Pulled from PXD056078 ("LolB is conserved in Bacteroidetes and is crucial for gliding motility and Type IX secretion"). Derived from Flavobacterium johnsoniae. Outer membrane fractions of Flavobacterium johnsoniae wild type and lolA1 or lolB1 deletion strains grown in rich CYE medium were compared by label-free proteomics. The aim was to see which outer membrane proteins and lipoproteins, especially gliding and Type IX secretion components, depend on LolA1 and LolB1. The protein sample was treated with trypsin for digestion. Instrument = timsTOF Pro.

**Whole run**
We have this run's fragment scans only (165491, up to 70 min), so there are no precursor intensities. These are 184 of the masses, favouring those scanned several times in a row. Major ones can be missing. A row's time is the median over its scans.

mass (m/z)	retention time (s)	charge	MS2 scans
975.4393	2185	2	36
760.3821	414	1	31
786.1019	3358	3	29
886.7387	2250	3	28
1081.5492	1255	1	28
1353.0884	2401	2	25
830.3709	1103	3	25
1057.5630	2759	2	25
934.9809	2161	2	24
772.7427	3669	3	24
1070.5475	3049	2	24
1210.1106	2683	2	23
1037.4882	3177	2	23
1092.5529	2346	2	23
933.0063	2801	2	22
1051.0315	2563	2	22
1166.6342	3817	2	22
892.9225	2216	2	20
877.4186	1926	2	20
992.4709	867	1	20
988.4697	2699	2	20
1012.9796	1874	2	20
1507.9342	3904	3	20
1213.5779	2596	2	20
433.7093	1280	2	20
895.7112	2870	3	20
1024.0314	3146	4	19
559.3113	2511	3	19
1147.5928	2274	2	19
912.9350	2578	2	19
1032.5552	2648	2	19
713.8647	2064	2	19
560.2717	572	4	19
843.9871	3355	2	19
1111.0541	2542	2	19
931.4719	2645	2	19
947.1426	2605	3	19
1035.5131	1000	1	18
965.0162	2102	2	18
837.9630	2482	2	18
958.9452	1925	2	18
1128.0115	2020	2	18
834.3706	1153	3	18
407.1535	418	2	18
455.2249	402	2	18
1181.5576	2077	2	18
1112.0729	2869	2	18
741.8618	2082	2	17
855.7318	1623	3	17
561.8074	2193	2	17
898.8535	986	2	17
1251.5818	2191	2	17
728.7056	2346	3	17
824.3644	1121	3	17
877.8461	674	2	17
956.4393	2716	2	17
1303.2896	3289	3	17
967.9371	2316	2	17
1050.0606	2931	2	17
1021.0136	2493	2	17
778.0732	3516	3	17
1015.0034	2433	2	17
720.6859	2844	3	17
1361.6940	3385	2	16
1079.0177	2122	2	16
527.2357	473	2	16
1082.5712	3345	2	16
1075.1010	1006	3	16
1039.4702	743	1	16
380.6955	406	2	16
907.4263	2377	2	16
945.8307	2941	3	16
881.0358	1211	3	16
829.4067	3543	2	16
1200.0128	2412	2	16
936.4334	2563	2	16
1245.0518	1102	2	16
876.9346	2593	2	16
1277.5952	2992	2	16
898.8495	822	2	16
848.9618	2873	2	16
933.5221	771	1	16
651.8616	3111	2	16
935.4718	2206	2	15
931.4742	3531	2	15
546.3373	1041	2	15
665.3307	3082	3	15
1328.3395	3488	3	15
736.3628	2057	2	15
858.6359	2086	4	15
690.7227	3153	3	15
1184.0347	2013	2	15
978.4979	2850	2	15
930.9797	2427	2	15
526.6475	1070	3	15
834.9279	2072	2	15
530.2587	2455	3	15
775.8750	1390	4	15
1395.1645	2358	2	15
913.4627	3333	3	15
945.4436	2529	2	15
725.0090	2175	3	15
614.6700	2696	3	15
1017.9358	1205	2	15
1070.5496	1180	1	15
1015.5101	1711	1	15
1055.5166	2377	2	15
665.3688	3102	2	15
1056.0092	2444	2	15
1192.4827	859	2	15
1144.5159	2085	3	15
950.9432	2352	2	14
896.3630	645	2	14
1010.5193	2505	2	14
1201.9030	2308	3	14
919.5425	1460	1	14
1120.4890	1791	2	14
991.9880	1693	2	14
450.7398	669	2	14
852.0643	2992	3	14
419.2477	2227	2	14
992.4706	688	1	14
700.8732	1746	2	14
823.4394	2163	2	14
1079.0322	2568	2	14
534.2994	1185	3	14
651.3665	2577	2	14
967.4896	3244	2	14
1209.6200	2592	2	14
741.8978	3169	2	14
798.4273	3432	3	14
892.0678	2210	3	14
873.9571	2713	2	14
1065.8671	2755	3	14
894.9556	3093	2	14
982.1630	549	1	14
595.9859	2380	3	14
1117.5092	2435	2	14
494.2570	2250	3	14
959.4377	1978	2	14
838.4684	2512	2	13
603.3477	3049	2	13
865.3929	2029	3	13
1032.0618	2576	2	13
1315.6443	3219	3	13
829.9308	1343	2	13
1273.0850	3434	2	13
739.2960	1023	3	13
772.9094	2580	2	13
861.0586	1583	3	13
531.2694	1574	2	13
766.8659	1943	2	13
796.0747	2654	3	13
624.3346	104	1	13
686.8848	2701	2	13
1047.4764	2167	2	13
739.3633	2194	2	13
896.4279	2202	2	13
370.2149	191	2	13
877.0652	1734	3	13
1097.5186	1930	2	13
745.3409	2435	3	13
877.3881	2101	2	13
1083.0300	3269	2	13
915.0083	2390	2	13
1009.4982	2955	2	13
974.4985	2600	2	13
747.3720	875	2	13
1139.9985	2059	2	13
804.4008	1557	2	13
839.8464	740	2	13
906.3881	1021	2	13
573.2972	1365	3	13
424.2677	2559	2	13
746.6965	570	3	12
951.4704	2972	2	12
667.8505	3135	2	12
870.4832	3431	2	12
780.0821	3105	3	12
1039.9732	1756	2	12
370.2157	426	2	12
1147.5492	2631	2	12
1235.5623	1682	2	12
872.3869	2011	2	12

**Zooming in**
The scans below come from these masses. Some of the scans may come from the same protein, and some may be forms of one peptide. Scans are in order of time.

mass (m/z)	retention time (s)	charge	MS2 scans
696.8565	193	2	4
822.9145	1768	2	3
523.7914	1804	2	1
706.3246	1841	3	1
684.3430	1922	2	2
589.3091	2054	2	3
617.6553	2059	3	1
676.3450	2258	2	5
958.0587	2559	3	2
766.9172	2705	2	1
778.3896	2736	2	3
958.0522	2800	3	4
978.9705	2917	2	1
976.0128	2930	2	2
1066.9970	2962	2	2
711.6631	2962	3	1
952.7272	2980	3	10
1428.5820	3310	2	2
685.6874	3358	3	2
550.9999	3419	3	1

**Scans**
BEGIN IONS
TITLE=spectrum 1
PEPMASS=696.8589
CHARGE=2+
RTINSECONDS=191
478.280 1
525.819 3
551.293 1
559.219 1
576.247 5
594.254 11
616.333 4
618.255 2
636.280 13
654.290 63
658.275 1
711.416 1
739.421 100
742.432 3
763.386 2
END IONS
Plausible peptides: unknown

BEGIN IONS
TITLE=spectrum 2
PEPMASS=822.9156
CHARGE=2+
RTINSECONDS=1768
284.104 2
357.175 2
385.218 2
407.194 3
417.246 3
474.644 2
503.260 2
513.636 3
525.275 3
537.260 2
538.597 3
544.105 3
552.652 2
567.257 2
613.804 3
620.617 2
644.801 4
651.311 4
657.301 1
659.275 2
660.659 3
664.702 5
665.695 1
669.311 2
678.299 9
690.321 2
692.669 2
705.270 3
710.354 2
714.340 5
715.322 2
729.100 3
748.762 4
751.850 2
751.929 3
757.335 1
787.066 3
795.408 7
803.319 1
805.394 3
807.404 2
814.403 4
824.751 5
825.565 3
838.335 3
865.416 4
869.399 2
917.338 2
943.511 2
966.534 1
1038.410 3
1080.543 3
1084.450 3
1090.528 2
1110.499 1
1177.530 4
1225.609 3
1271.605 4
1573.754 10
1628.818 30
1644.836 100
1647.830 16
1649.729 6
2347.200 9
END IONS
Plausible peptides: unidentified

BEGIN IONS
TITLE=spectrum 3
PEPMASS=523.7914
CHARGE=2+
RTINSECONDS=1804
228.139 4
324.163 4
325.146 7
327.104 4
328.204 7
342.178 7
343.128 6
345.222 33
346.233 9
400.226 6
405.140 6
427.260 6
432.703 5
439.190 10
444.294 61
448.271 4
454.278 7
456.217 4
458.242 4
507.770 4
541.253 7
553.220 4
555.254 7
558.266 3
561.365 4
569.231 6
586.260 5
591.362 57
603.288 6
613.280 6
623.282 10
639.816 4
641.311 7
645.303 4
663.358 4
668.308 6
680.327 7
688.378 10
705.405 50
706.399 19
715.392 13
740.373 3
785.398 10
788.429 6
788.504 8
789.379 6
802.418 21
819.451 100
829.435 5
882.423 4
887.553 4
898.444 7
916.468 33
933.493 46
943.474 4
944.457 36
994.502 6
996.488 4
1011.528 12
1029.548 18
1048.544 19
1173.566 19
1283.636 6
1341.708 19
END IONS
Plausible peptides:
  LNNNFVGLR - 99%
Source protein: Transporter (SAMN05444388_102590, A0A1M5JLB0)
Identified fragments:
ion	m/z
y3	345.222
y4	444.294
y5	591.362
y6	705.405
y7	819.451
y8	933.493
b3	342.178
b4	456.217
b5	603.288
y6-NH3	688.378
y7-NH3	802.418
y8-NH3	916.468
b3-H2O	324.163
b3-NH3	325.146
b4-NH3	439.190
b5-NH3	586.260

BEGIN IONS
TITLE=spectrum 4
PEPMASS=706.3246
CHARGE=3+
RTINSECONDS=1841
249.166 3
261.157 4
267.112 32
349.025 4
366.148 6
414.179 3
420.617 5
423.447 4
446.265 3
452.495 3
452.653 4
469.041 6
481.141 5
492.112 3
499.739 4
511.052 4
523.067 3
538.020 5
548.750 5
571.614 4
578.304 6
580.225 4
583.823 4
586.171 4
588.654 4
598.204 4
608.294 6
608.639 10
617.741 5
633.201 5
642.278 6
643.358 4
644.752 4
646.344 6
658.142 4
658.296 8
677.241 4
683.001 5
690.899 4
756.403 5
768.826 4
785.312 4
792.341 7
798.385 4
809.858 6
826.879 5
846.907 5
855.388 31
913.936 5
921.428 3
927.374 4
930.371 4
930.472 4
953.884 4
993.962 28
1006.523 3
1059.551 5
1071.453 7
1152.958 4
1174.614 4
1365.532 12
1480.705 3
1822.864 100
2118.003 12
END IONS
Plausible peptides:
  MYLGGDSGYDKHFAEIGEK - 99%
Source protein: L-ascorbate metabolism protein UlaG, beta-lactamase superfamily (SAMN05444388_102228, A0A1M5IS63)
Identified fragments:
ion	m/z
y4	446.265
y6	646.344
y8	930.472
y13	1480.705
y14(2+)	798.385
y15(2+)	826.879
y16(2+)	855.388
y17	1822.864
y17(3+)	608.294
b17(2+)	921.428
y10-H2O(2+)	578.304
a2	267.112

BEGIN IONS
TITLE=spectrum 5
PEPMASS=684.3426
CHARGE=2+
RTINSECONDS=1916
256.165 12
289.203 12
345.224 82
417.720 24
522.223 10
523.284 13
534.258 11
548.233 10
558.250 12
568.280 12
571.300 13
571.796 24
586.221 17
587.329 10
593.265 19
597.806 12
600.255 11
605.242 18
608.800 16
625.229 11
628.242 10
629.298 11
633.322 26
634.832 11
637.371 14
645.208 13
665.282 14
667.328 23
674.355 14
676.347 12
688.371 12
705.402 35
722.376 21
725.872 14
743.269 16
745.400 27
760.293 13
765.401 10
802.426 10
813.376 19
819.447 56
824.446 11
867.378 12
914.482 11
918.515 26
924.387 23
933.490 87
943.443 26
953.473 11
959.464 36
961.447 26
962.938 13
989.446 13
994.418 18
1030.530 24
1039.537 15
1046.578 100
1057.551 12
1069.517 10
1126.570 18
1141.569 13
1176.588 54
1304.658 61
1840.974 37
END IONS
Against scan 3, this peptide measures about 321.10 Da heavier. The peaks in common include scan 3's y3, y6, y7 and y8. Shifted by that mass: scan 3's b5 to 924.387 (b8 here).
Plausible peptides:
  SSM[Oxidation]LNNNFVGLR - 99%
Source protein: Transporter (SAMN05444388_102590, A0A1M5JLB0)
Identified fragments:
ion	m/z
y3	345.224
y6	705.402
y7	819.447
y8	933.490
y9	1046.578
b8	924.387
y6-NH3	688.371
y7-NH3	802.426
y10-NH3	1176.588
b7-NH3	760.293
b9-CH4SO	959.464

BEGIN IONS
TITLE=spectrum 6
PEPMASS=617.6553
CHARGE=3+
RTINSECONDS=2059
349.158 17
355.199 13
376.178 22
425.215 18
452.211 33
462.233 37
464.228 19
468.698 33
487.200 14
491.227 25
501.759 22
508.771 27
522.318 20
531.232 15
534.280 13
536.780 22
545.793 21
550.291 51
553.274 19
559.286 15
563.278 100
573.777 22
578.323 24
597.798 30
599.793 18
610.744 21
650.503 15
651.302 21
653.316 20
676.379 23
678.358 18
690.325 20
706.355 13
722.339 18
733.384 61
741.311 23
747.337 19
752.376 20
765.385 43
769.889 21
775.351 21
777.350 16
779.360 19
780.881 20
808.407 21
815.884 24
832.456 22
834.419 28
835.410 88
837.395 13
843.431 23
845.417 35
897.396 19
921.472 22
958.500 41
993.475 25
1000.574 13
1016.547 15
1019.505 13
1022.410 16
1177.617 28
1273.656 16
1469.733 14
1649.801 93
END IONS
Plausible peptides:
  ALQAGHWAPSVGLTDATR - 90%
Source protein: Nicotinate-nucleotide--dimethylbenzimidazole phosphoribosyltransferase (cobT, A0A1M5KGD9)
Identified fragments:
ion	m/z
y4	462.233
y5	563.278
y7	733.384
y8	832.456
y10	1016.547
y10(2+)	508.771
y12	1273.656
y15(2+)	769.889
b8	835.410
b10	1019.505
y16-NH3	1649.801
int. APSV	355.199

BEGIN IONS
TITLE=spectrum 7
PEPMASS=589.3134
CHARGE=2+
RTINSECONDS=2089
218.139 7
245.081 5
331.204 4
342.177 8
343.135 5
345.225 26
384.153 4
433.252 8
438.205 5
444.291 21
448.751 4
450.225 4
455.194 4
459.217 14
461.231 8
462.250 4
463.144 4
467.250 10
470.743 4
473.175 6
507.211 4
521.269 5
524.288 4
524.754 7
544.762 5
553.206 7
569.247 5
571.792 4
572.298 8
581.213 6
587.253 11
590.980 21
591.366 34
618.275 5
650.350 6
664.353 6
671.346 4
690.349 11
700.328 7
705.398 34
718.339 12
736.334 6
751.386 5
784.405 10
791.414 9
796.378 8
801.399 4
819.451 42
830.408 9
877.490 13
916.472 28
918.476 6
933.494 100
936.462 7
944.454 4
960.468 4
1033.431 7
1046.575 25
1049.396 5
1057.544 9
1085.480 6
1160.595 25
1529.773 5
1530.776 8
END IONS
Relative to scan 3, this peptide measures about 131.04 Da heavier. Shared peaks include that scan's y3, y4, y5, y6, y7 and y8. Shifted by that mass: scan 3's b4 to 587.253 (b5 here).
Plausible peptides:
  MLNNNFVGLR - 99%
Source protein: Transporter (SAMN05444388_102590, A0A1M5JLB0)
Identified fragments:
ion	m/z
y3	345.225
y4	444.291
y5	591.366
y6	705.398
y7	819.451
y8	933.494
y8(2+)	467.250
y9	1046.575
b5	587.253
y8-NH3	916.472
b5-H2O	569.247
int. LNN	342.177
int. NNN	343.135

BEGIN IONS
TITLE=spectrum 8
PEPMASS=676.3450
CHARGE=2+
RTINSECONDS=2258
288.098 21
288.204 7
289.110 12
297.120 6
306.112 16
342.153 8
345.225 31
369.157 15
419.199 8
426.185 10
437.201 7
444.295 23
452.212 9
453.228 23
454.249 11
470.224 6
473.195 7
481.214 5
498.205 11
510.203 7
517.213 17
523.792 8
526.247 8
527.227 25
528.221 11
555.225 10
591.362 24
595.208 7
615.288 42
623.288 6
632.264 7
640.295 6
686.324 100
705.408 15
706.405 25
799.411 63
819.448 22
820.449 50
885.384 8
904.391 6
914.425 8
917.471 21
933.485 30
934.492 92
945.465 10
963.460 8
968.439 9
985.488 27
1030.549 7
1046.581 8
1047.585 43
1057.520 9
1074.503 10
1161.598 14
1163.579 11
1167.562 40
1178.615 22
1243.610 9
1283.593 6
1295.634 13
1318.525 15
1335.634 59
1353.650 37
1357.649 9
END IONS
Compared with scan 5, this peptide measures about 16.00 Da lighter. The peaks in common include that scan's y3, y6, y7, y8 and y9.
Plausible peptides:
  SSMLNNNFVGLR - 99%
Source protein: Transporter (SAMN05444388_102590, A0A1M5JLB0)
Identified fragments:
ion	m/z
y2	288.204
y3	345.225
y4	444.295
y5	591.362
y6	705.408
y7	819.448
y8	933.485
y9	1046.581
y9(2+)	523.792
b3	306.112
b4	419.199
b3-H2O	288.098

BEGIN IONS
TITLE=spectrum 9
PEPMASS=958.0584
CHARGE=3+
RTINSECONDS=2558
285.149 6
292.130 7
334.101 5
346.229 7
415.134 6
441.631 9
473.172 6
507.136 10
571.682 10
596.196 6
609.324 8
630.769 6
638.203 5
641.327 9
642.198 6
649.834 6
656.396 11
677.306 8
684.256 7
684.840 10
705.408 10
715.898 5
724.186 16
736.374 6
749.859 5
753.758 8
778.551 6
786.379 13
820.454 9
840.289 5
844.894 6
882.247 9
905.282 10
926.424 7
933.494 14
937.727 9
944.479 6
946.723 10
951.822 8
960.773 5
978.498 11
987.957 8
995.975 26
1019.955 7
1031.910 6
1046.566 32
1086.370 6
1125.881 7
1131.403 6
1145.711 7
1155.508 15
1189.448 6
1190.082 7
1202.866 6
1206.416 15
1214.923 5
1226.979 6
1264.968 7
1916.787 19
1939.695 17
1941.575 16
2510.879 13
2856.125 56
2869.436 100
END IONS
Relative to scan 5, this peptide measures about 1504.48 Da heavier. Recurring here: that scan's y6, y8 and y9.
Plausible peptides:
  C[Carbamidomethyl]DAC[Carbamidomethyl]GC[Carbamidomethyl]SASGGSMGFSSM[Oxidation]LNNNFVGLR - 75%
  C[Carbamidomethyl]DAC[Carbamidomethyl]GC[Carbamidomethyl]SASGGSM[Oxidation]GFSSMLNNNFVGLR - 15%
The doubt is over which residue is modified.
Source protein: Transporter (SAMN05444388_102590, A0A1M5JLB0)
Identified fragments for the first candidate:
ion	m/z
y6	705.408
y8	933.494
y9	1046.566
y14(2+)	786.379
y19(2+)	995.975
b4	507.136
b6	724.186
b8	882.247
b19	1939.695
b24-NH3	2510.879
int. GFS	292.130

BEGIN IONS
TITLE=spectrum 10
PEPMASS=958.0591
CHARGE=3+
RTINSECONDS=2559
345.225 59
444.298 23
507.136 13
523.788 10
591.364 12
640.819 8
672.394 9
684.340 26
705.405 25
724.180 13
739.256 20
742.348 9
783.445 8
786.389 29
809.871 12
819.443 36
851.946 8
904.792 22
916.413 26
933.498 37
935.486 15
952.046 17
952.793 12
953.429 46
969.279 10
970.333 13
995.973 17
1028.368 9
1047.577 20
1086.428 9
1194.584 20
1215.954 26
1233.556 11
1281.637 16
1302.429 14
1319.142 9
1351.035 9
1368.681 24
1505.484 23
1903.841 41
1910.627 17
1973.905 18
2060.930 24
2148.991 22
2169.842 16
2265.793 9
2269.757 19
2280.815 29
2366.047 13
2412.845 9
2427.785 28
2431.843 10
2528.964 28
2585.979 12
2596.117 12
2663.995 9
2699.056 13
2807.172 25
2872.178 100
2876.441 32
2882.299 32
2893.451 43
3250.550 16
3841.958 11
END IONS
Relative to scan 5, the neutral mass is about 1504.48 Da heavier. Recurring here: scan 5's y3, y6, y7 and y8.
Plausible peptides:
  C[Carbamidomethyl]DAC[Carbamidomethyl]GC[Carbamidomethyl]SASGGSMGFSSM[Oxidation]LNNNFVGLR - 95%
Source protein: Transporter (SAMN05444388_102590, A0A1M5JLB0)
Identified fragments:
ion	m/z
y3	345.225
y4	444.298
y5	591.364
y6	705.405
y7	819.443
y8	933.498
y9(2+)	523.788
y11(2+)	640.819
y12(2+)	684.340
y14(2+)	786.389
y18	1903.841
y19(2+)	995.973
y21	2148.991
y23	2366.047
b4	507.136
b6	724.180
b9	969.279
b15	1505.484
y19-NH3	1973.905
parent-H2O(3+)	952.046
parent	2872.178

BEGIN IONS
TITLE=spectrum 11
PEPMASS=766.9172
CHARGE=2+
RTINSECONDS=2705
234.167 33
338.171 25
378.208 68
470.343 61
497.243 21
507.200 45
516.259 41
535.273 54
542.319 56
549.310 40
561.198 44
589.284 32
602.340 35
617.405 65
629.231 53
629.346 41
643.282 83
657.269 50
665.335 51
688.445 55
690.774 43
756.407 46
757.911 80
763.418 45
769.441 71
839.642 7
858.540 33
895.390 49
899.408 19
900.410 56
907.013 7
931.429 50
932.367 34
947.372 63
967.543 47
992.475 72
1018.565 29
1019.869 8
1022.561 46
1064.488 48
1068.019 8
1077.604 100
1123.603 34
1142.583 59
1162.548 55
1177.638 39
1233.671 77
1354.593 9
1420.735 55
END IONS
Plausible peptides:
  LGEGTGC[Carbamidomethyl]AVAFPILK - 90%
Source protein: Nicotinate-nucleotide--dimethylbenzimidazole phosphoribosyltransferase (cobT, A0A1M5KGD9)
Identified fragments:
ion	m/z
y4	470.343
y5	617.405
y6	688.445
y8	858.540
y9	1018.565
y12	1233.671
b6-H2O	497.243
b7-H2O	657.269
parent-H2O(2+)	757.911

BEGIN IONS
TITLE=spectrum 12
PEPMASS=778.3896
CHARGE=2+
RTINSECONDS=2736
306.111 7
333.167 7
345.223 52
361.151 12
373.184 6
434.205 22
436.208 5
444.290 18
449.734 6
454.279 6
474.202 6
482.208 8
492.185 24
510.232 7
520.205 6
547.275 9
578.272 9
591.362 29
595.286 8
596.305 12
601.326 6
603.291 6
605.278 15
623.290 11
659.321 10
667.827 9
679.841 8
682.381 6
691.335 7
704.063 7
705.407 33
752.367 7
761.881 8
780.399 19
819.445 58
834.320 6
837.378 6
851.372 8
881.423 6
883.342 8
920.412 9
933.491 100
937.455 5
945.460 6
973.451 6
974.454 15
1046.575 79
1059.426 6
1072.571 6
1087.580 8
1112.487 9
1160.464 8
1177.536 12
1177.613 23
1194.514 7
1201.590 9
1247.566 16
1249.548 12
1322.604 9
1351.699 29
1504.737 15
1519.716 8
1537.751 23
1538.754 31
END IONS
Relative to scan 8, the neutral mass is about 204.09 Da heavier. Shared peaks include that scan's y3, y4, y5, y6, y7, y8 and y9. Moved by the same mass: that scan's b4 to 623.290 (b6 here).
Plausible peptides:
  GFSSMLNNNFVGLR - 99%
Source protein: Transporter (SAMN05444388_102590, A0A1M5JLB0)
Identified fragments:
ion	m/z
y3	345.223
y4	444.290
y5	591.362
y6	705.407
y7	819.445
y8	933.491
y9	1046.575
y10	1177.613
y12	1351.699
b6	623.290
b8	851.372
b10	1112.487
y12-NH3(2+)	667.827
b4-H2O	361.151
b5-H2O	492.185
b6-H2O	605.278
b11-NH3	1194.514
int. SSM	306.111

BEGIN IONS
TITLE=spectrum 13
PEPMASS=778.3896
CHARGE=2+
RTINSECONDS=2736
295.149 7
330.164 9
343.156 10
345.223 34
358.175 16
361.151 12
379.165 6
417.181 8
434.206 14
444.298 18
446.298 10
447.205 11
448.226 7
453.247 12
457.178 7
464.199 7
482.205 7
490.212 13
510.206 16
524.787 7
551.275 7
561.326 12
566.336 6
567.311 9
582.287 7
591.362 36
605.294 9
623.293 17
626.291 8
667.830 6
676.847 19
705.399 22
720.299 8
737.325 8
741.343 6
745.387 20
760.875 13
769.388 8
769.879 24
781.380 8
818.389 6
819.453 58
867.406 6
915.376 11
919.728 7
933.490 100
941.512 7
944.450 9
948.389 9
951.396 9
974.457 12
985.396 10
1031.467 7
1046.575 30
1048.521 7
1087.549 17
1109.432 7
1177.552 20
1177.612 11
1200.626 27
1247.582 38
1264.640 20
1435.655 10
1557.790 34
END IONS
Same precursor as scan 12 and at about the same time. The peaks in common include that scan's y3, y4, y5, y6, y7, y8, y9 and y10.
Plausible peptides:
  GFSSMLNNNFVGLR - 99%
Source protein: Transporter (SAMN05444388_102590, A0A1M5JLB0)
Identified fragments:
ion	m/z
y3	345.223
y4	444.298
y5	591.362
y6	705.399
y7	819.453
y8	933.490
y9	1046.575
y10	1177.612
y11	1264.640
b4	379.165
b5	510.206
b6	623.293
b7	737.325
y12-NH3(2+)	667.830
b4-H2O	361.151
b7-NH3	720.299
b9-NH3	948.389
a5	482.205
parent-H2O(2+)	769.388
parent-NH3(2+)	769.879

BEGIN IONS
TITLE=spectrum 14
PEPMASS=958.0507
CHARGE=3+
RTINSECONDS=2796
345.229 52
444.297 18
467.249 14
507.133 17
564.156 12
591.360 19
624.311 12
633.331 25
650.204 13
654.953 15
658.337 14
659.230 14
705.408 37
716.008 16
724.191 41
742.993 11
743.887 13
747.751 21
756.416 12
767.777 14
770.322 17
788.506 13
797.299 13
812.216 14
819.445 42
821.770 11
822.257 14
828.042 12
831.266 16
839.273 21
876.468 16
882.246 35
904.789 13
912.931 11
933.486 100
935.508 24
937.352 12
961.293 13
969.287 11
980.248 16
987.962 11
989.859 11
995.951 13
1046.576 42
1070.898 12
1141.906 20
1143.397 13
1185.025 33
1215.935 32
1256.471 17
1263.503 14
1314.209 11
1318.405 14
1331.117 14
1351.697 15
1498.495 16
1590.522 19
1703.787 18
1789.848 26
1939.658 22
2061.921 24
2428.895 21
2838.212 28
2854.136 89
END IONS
Same precursor as scan 10, but 4 min later. A modification may sit on another residue here, which would move the fragments between the two sites. The peaks in common include that scan's b9, y3, y4, y5, y6, y7, y8 and y19(2+).
Plausible peptides:
  C[Carbamidomethyl]DAC[Carbamidomethyl]GC[Carbamidomethyl]SASGGSM[Oxidation]GFSSMLNNNFVGLR - 90%
  C[Carbamidomethyl]DAC[Carbamidomethyl]GC[Carbamidomethyl]SASGGSMGFSSM[Oxidation]LNNNFVGLR - 10%
The doubt is over which residue is modified.
Source protein: Transporter (SAMN05444388_102590, A0A1M5JLB0)
Identified fragments for the first candidate:
ion	m/z
y3	345.229
y4	444.297
y5	591.360
y6	705.408
y7	819.445
y8	933.486
y8(2+)	467.249
y9	1046.576
y12	1351.697
y16	1789.848
y19(2+)	995.951
y20	2061.921
b4	507.133
b5	564.156
b6	724.191
b8	882.246
b9	969.287
b19	1939.658
b23	2428.895
y11-NH3(2+)	624.311
b16-H2O	1590.522

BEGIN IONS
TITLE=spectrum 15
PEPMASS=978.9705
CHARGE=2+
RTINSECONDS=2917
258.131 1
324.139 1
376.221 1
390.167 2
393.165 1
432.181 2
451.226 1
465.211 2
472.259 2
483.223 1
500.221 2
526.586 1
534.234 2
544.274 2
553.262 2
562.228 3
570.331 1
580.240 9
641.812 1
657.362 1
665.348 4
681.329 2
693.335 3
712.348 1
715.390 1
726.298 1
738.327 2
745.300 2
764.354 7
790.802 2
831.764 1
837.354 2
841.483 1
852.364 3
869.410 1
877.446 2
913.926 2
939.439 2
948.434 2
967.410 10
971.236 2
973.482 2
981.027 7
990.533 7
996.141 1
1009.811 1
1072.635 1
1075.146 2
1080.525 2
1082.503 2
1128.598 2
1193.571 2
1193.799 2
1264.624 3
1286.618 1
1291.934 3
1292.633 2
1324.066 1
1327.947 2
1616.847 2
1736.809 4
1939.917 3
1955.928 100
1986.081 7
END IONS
Plausible peptides:
  YGPFDIALIDNGQYNEK - 99%
Source protein: L-ascorbate metabolism protein UlaG, beta-lactamase superfamily (SAMN05444388_102228, A0A1M5IS63)
Identified fragments:
ion	m/z
y4	553.262
y5	681.329
y6	738.327
y8	967.410
y10	1193.571
y11	1264.624
b4	465.211
b5	580.240
b6	693.335
b7	764.354
b8	877.446
b9	990.533
b5-H2O	562.228
int. PFDIA	544.274
int. PFDIAL	657.362

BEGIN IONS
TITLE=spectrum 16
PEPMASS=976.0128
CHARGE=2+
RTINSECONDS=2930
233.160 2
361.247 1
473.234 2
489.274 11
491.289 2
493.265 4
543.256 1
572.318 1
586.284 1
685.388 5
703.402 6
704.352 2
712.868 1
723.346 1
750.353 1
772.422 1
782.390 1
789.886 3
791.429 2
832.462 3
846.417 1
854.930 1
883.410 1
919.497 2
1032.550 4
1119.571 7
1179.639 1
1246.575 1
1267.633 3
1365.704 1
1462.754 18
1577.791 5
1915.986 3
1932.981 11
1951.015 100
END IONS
Plausible peptides:
  FLIDPVFSGNASPISGTTK - 90%
Source protein: L-ascorbate metabolism protein UlaG, beta-lactamase superfamily (SAMN05444388_102228, A0A1M5IS63)
Identified fragments:
ion	m/z
y5	493.265
y7	703.402
y12	1119.571
y14	1365.704
y15	1462.754
y16	1577.791
b4	489.274
b6	685.388
b7	832.462
b8	919.497
y8-H2O	772.422
parent	1951.015

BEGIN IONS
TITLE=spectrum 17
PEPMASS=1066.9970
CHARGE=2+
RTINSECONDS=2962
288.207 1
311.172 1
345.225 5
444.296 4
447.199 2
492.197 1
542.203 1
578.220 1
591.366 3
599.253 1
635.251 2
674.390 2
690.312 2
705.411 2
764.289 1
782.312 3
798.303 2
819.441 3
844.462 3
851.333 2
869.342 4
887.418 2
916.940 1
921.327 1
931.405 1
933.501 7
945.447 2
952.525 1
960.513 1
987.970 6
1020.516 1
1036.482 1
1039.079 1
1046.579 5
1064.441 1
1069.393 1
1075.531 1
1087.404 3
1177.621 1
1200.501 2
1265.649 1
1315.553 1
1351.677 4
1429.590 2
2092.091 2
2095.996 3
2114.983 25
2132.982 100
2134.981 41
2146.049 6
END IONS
Relative to scan 12, the neutral mass is about 577.21 Da heavier. Shared peaks include scan 12's y4, y5, y6, y7, y8, y9, y10 and y12. Moved by the same mass: scan 12's b6 to 1200.501 (b13 here).
Plausible peptides:
  SASGGSMGFSSMLNNNFVGLR - 99%
Source protein: Transporter (SAMN05444388_102590, A0A1M5JLB0)
Identified fragments:
ion	m/z
y2	288.207
y3	345.225
y4	444.296
y5	591.366
y6	705.411
y7	819.441
y8	933.501
y9	1046.579
y10	1177.621
y12	1351.677
y16(2+)	887.418
y19(2+)	987.970
b7	578.220
b8	635.251
b9	782.312
b10	869.342
b12	1087.404
b13	1200.501
b9-H2O	764.289
b10-H2O	851.333
b12-H2O	1069.393
parent	2132.982

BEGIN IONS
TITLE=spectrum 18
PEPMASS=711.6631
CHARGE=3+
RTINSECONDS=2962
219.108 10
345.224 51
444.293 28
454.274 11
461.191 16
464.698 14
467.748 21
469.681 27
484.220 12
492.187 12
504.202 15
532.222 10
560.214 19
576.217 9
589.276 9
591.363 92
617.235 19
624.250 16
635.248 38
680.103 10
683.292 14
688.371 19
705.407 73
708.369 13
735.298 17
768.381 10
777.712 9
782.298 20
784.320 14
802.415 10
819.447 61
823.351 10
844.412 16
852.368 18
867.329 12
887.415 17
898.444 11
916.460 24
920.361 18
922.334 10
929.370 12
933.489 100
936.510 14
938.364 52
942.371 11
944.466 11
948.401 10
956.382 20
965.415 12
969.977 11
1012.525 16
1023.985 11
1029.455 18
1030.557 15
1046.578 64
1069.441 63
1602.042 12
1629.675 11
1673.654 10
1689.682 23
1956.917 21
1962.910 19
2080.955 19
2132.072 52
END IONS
The same neutral mass as scan 17, at another charge and at about the same time. The peaks in common include scan 17's y3, y4, y5, y6, y7, y8, y9 and y16(2+).
Plausible peptides:
  SASGGSMGFSSMLNNNFVGLR - 99%
Source protein: Transporter (SAMN05444388_102590, A0A1M5JLB0)
Identified fragments:
ion	m/z
y3	345.224
y4	444.293
y5	591.363
y6	705.407
y7	819.447
y8	933.489
y9	1046.578
y16(2+)	887.415
b8	635.248
b11	956.382
b17	1689.682
y6-NH3	688.371
y7-NH3	802.415
y8-NH3	916.460
y19-H2O	1956.917
b7-H2O	560.214
b8-H2O	617.235
b11-H2O	938.364

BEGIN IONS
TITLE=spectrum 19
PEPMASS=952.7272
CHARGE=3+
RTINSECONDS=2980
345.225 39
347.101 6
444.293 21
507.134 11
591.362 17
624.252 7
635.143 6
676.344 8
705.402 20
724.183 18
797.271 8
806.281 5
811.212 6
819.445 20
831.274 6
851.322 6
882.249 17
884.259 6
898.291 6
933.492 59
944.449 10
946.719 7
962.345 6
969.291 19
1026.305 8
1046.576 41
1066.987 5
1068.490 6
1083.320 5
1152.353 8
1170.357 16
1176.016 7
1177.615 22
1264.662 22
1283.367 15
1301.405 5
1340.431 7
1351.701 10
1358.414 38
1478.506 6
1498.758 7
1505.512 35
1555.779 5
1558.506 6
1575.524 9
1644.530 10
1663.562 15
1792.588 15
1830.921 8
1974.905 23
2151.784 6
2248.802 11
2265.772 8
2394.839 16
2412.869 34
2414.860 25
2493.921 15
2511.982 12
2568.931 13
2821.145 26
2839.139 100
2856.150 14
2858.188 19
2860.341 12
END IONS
Compared with scan 14, the neutral mass is about 15.97 Da lighter. The peaks in common include that scan's y3, y4, y5, y6, y7, y8, y9 and y12.
Plausible peptides:
  C[Carbamidomethyl]DAC[Carbamidomethyl]GC[Carbamidomethyl]SASGGSMGFSSMLNNNFVGLR - 99%
Source protein: Transporter (SAMN05444388_102590, A0A1M5JLB0)
Identified fragments:
ion	m/z
y3	345.225
y4	444.293
y5	591.362
y6	705.402
y7	819.445
y8	933.492
y9	1046.576
y10	1177.615
y11	1264.662
y12	1351.701
y12(2+)	676.344
y13	1498.758
y14	1555.779
y18(2+)	944.449
y19	1974.905
y21(2+)	1066.987
b3	347.101
b4	507.134
b6	724.183
b7	811.212
b8	882.249
b9	969.291
b10	1026.305
b11	1083.320
b12	1170.357
b13	1301.405
b14	1358.414
b15	1505.512
b21	2151.784
b22	2265.772
b23	2412.869
b24	2511.982
b25	2568.931
b12-H2O	1152.353
b13-H2O	1283.367
b14-H2O	1340.431
b18-H2O	1792.588
b22-NH3	2248.802
b23-H2O	2394.839
b24-H2O	2493.921
parent-H2O(3+)	946.719
parent	2856.150

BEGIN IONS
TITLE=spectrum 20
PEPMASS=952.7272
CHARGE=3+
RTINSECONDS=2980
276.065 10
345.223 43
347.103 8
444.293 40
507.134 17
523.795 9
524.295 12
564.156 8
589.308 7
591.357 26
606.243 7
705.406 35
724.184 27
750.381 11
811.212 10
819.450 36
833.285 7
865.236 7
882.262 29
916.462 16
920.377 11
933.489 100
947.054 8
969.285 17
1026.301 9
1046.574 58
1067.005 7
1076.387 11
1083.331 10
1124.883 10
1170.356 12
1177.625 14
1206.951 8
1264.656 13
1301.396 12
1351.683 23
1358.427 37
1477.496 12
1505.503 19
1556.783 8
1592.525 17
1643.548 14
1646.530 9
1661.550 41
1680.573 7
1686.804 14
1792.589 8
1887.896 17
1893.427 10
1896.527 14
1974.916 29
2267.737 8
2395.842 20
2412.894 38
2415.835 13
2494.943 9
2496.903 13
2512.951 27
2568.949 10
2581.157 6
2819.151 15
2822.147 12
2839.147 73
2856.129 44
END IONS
Same precursor as scan 19 and at about the same time. Shared peaks include scan 19's y7, y8, y9, y10, y11, y12, y19 and y21(2+).
Plausible peptides:
  C[Carbamidomethyl]DAC[Carbamidomethyl]GC[Carbamidomethyl]SASGGSMGFSSMLNNNFVGLR - 99%
Source protein: Transporter (SAMN05444388_102590, A0A1M5JLB0)
Identified fragments:
ion	m/z
y3	345.223
y4	444.293
y5	591.357
y6	705.406
y7	819.450
y8	933.489
y9	1046.574
y9(2+)	523.795
y10	1177.625
y10(2+)	589.308
y11	1264.656
y12	1351.683
y15	1686.804
y18	1887.896
y19	1974.916
y21(2+)	1067.005
b2	276.065
b3	347.103
b4	507.134
b5	564.156
b6	724.184
b7	811.212
b8	882.262
b9	969.285
b10	1026.301
b11	1083.331
b12	1170.356
b13	1301.396
b14	1358.427
b15	1505.503
b16	1592.525
b23	2412.894
b25	2568.949
y8-NH3	916.462
b17-H2O	1661.550
b18-H2O	1792.589
b23-NH3	2395.842
b24-NH3	2494.943
a15	1477.496
parent-NH3(3+)	947.054

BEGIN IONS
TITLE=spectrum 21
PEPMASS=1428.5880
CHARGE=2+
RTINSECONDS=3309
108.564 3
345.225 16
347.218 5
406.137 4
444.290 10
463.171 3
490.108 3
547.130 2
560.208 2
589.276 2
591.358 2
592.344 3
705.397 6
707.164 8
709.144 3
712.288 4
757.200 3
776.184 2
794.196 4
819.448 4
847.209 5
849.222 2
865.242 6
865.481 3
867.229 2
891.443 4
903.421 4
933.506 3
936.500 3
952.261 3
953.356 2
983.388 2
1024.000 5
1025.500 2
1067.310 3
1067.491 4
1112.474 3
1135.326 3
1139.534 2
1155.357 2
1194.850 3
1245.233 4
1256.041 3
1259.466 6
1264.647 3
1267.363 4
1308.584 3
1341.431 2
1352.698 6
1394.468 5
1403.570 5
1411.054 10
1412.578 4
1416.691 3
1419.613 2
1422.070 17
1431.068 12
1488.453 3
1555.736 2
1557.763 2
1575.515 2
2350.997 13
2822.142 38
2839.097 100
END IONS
Same neutral mass as scan 19, at another charge, but 5 min later. Shared peaks include that scan's y3, y4, y5, y6, y7, y8 and y11.
Plausible peptides:
  C[Carbamidomethyl]DAC[Carbamidomethyl]GC[Carbamidomethyl]SASGGSMGFSSMLNNNFVGLR - 90%
Source protein: Transporter (SAMN05444388_102590, A0A1M5JLB0)
Identified fragments:
ion	m/z
y3	345.225
y4	444.290
y5	591.358
y6	705.397
y7	819.448
y8	933.506
y11	1264.647

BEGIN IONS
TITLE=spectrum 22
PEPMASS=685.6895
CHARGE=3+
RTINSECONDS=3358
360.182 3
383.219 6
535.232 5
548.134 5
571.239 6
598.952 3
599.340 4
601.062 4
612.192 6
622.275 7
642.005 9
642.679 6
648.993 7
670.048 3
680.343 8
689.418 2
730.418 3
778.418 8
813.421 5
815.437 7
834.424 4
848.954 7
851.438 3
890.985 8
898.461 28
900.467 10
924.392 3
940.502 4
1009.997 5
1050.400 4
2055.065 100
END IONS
Plausible peptides: not identified

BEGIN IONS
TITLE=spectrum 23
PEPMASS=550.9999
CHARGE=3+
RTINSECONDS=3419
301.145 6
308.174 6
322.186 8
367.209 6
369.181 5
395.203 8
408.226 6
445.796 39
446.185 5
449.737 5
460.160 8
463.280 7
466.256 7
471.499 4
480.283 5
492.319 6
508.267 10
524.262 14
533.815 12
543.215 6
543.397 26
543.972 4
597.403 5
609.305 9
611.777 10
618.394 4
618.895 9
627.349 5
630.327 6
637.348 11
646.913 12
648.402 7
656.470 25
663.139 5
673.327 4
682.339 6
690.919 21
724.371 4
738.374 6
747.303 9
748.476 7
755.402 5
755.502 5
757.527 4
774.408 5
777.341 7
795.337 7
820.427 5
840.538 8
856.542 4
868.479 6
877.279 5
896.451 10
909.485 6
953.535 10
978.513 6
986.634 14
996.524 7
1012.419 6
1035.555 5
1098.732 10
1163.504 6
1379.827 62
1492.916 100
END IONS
Plausible peptides:
  ASLPILPNPFLLTVR - 85%
  none of these - 15%
Source protein: DNA topoisomerase (BKM63_17480, A0A1J7BPL5)
Identified fragments:
ion	m/z
y6	748.476
y8(2+)	480.283
y12	1379.827
y13	1492.916

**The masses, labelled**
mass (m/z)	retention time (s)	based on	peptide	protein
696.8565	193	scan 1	unlabelled	-
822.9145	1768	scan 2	unlabelled	-
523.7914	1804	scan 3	LNNNFVGLR	Transporter (A0A1M5JLB0)
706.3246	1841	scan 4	MYLGGDSGYDKHFAEIGEK	L-ascorbate metabolism protein UlaG, beta-lactamase superfamily (A0A1M5IS63)
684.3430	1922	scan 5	SSM[Oxidation]LNNNFVGLR	Transporter (A0A1M5JLB0)
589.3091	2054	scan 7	MLNNNFVGLR	Transporter (A0A1M5JLB0)
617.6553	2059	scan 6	ALQAGHWAPSVGLTDATR	cobT
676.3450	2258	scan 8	SSMLNNNFVGLR	Transporter (A0A1M5JLB0)
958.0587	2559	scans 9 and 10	C[Carbamidomethyl]DAC[Carbamidomethyl]GC[Carbamidomethyl]SASGGSMGFSSM[Oxidation]LNNNFVGLR	Transporter (A0A1M5JLB0)
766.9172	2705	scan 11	LGEGTGC[Carbamidomethyl]AVAFPILK	cobT
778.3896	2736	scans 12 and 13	GFSSMLNNNFVGLR	Transporter (A0A1M5JLB0)
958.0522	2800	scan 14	C[Carbamidomethyl]DAC[Carbamidomethyl]GC[Carbamidomethyl]SASGGSM[Oxidation]GFSSMLNNNFVGLR (site uncertain)	Transporter (A0A1M5JLB0)
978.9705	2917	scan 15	YGPFDIALIDNGQYNEK	L-ascorbate metabolism protein UlaG, beta-lactamase superfamily (A0A1M5IS63)
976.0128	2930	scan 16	FLIDPVFSGNASPISGTTK	L-ascorbate metabolism protein UlaG, beta-lactamase superfamily (A0A1M5IS63)
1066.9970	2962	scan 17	SASGGSMGFSSMLNNNFVGLR	Transporter (A0A1M5JLB0)
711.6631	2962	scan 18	SASGGSMGFSSMLNNNFVGLR	Transporter (A0A1M5JLB0)
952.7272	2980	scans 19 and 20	C[Carbamidomethyl]DAC[Carbamidomethyl]GC[Carbamidomethyl]SASGGSMGFSSMLNNNFVGLR	Transporter (A0A1M5JLB0)
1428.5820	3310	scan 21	C[Carbamidomethyl]DAC[Carbamidomethyl]GC[Carbamidomethyl]SASGGSMGFSSMLNNNFVGLR	Transporter (A0A1M5JLB0)
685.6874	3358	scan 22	unlabelled	-
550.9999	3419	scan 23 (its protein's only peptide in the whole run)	ASLPILPNPFLLTVR	DNA topoisomerase (A0A1J7BPL5) (rests on one peptide)

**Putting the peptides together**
- Scans 3, 5, 7, 8, 9, 10, 12, 13, 14, 17, 18, 19, 20 and 21: 6 peptides of Transporter (SAMN05444388_102590, A0A1M5JLB0). These scans cover residues 41-67 of its 319 residues.
- Scans 4, 15 and 16: 3 peptides of L-ascorbate metabolism protein UlaG, beta-lactamase superfamily (SAMN05444388_102228, A0A1M5IS63). These scans cover residues 117-135 and 248-283 of its 367 residues.
- Scans 6 and 11: 2 peptides of Nicotinate-nucleotide--dimethylbenzimidazole phosphoribosyltransferase (cobT, A0A1M5KGD9). These scans cover residues 30-47 and 525-539 of its 559 residues.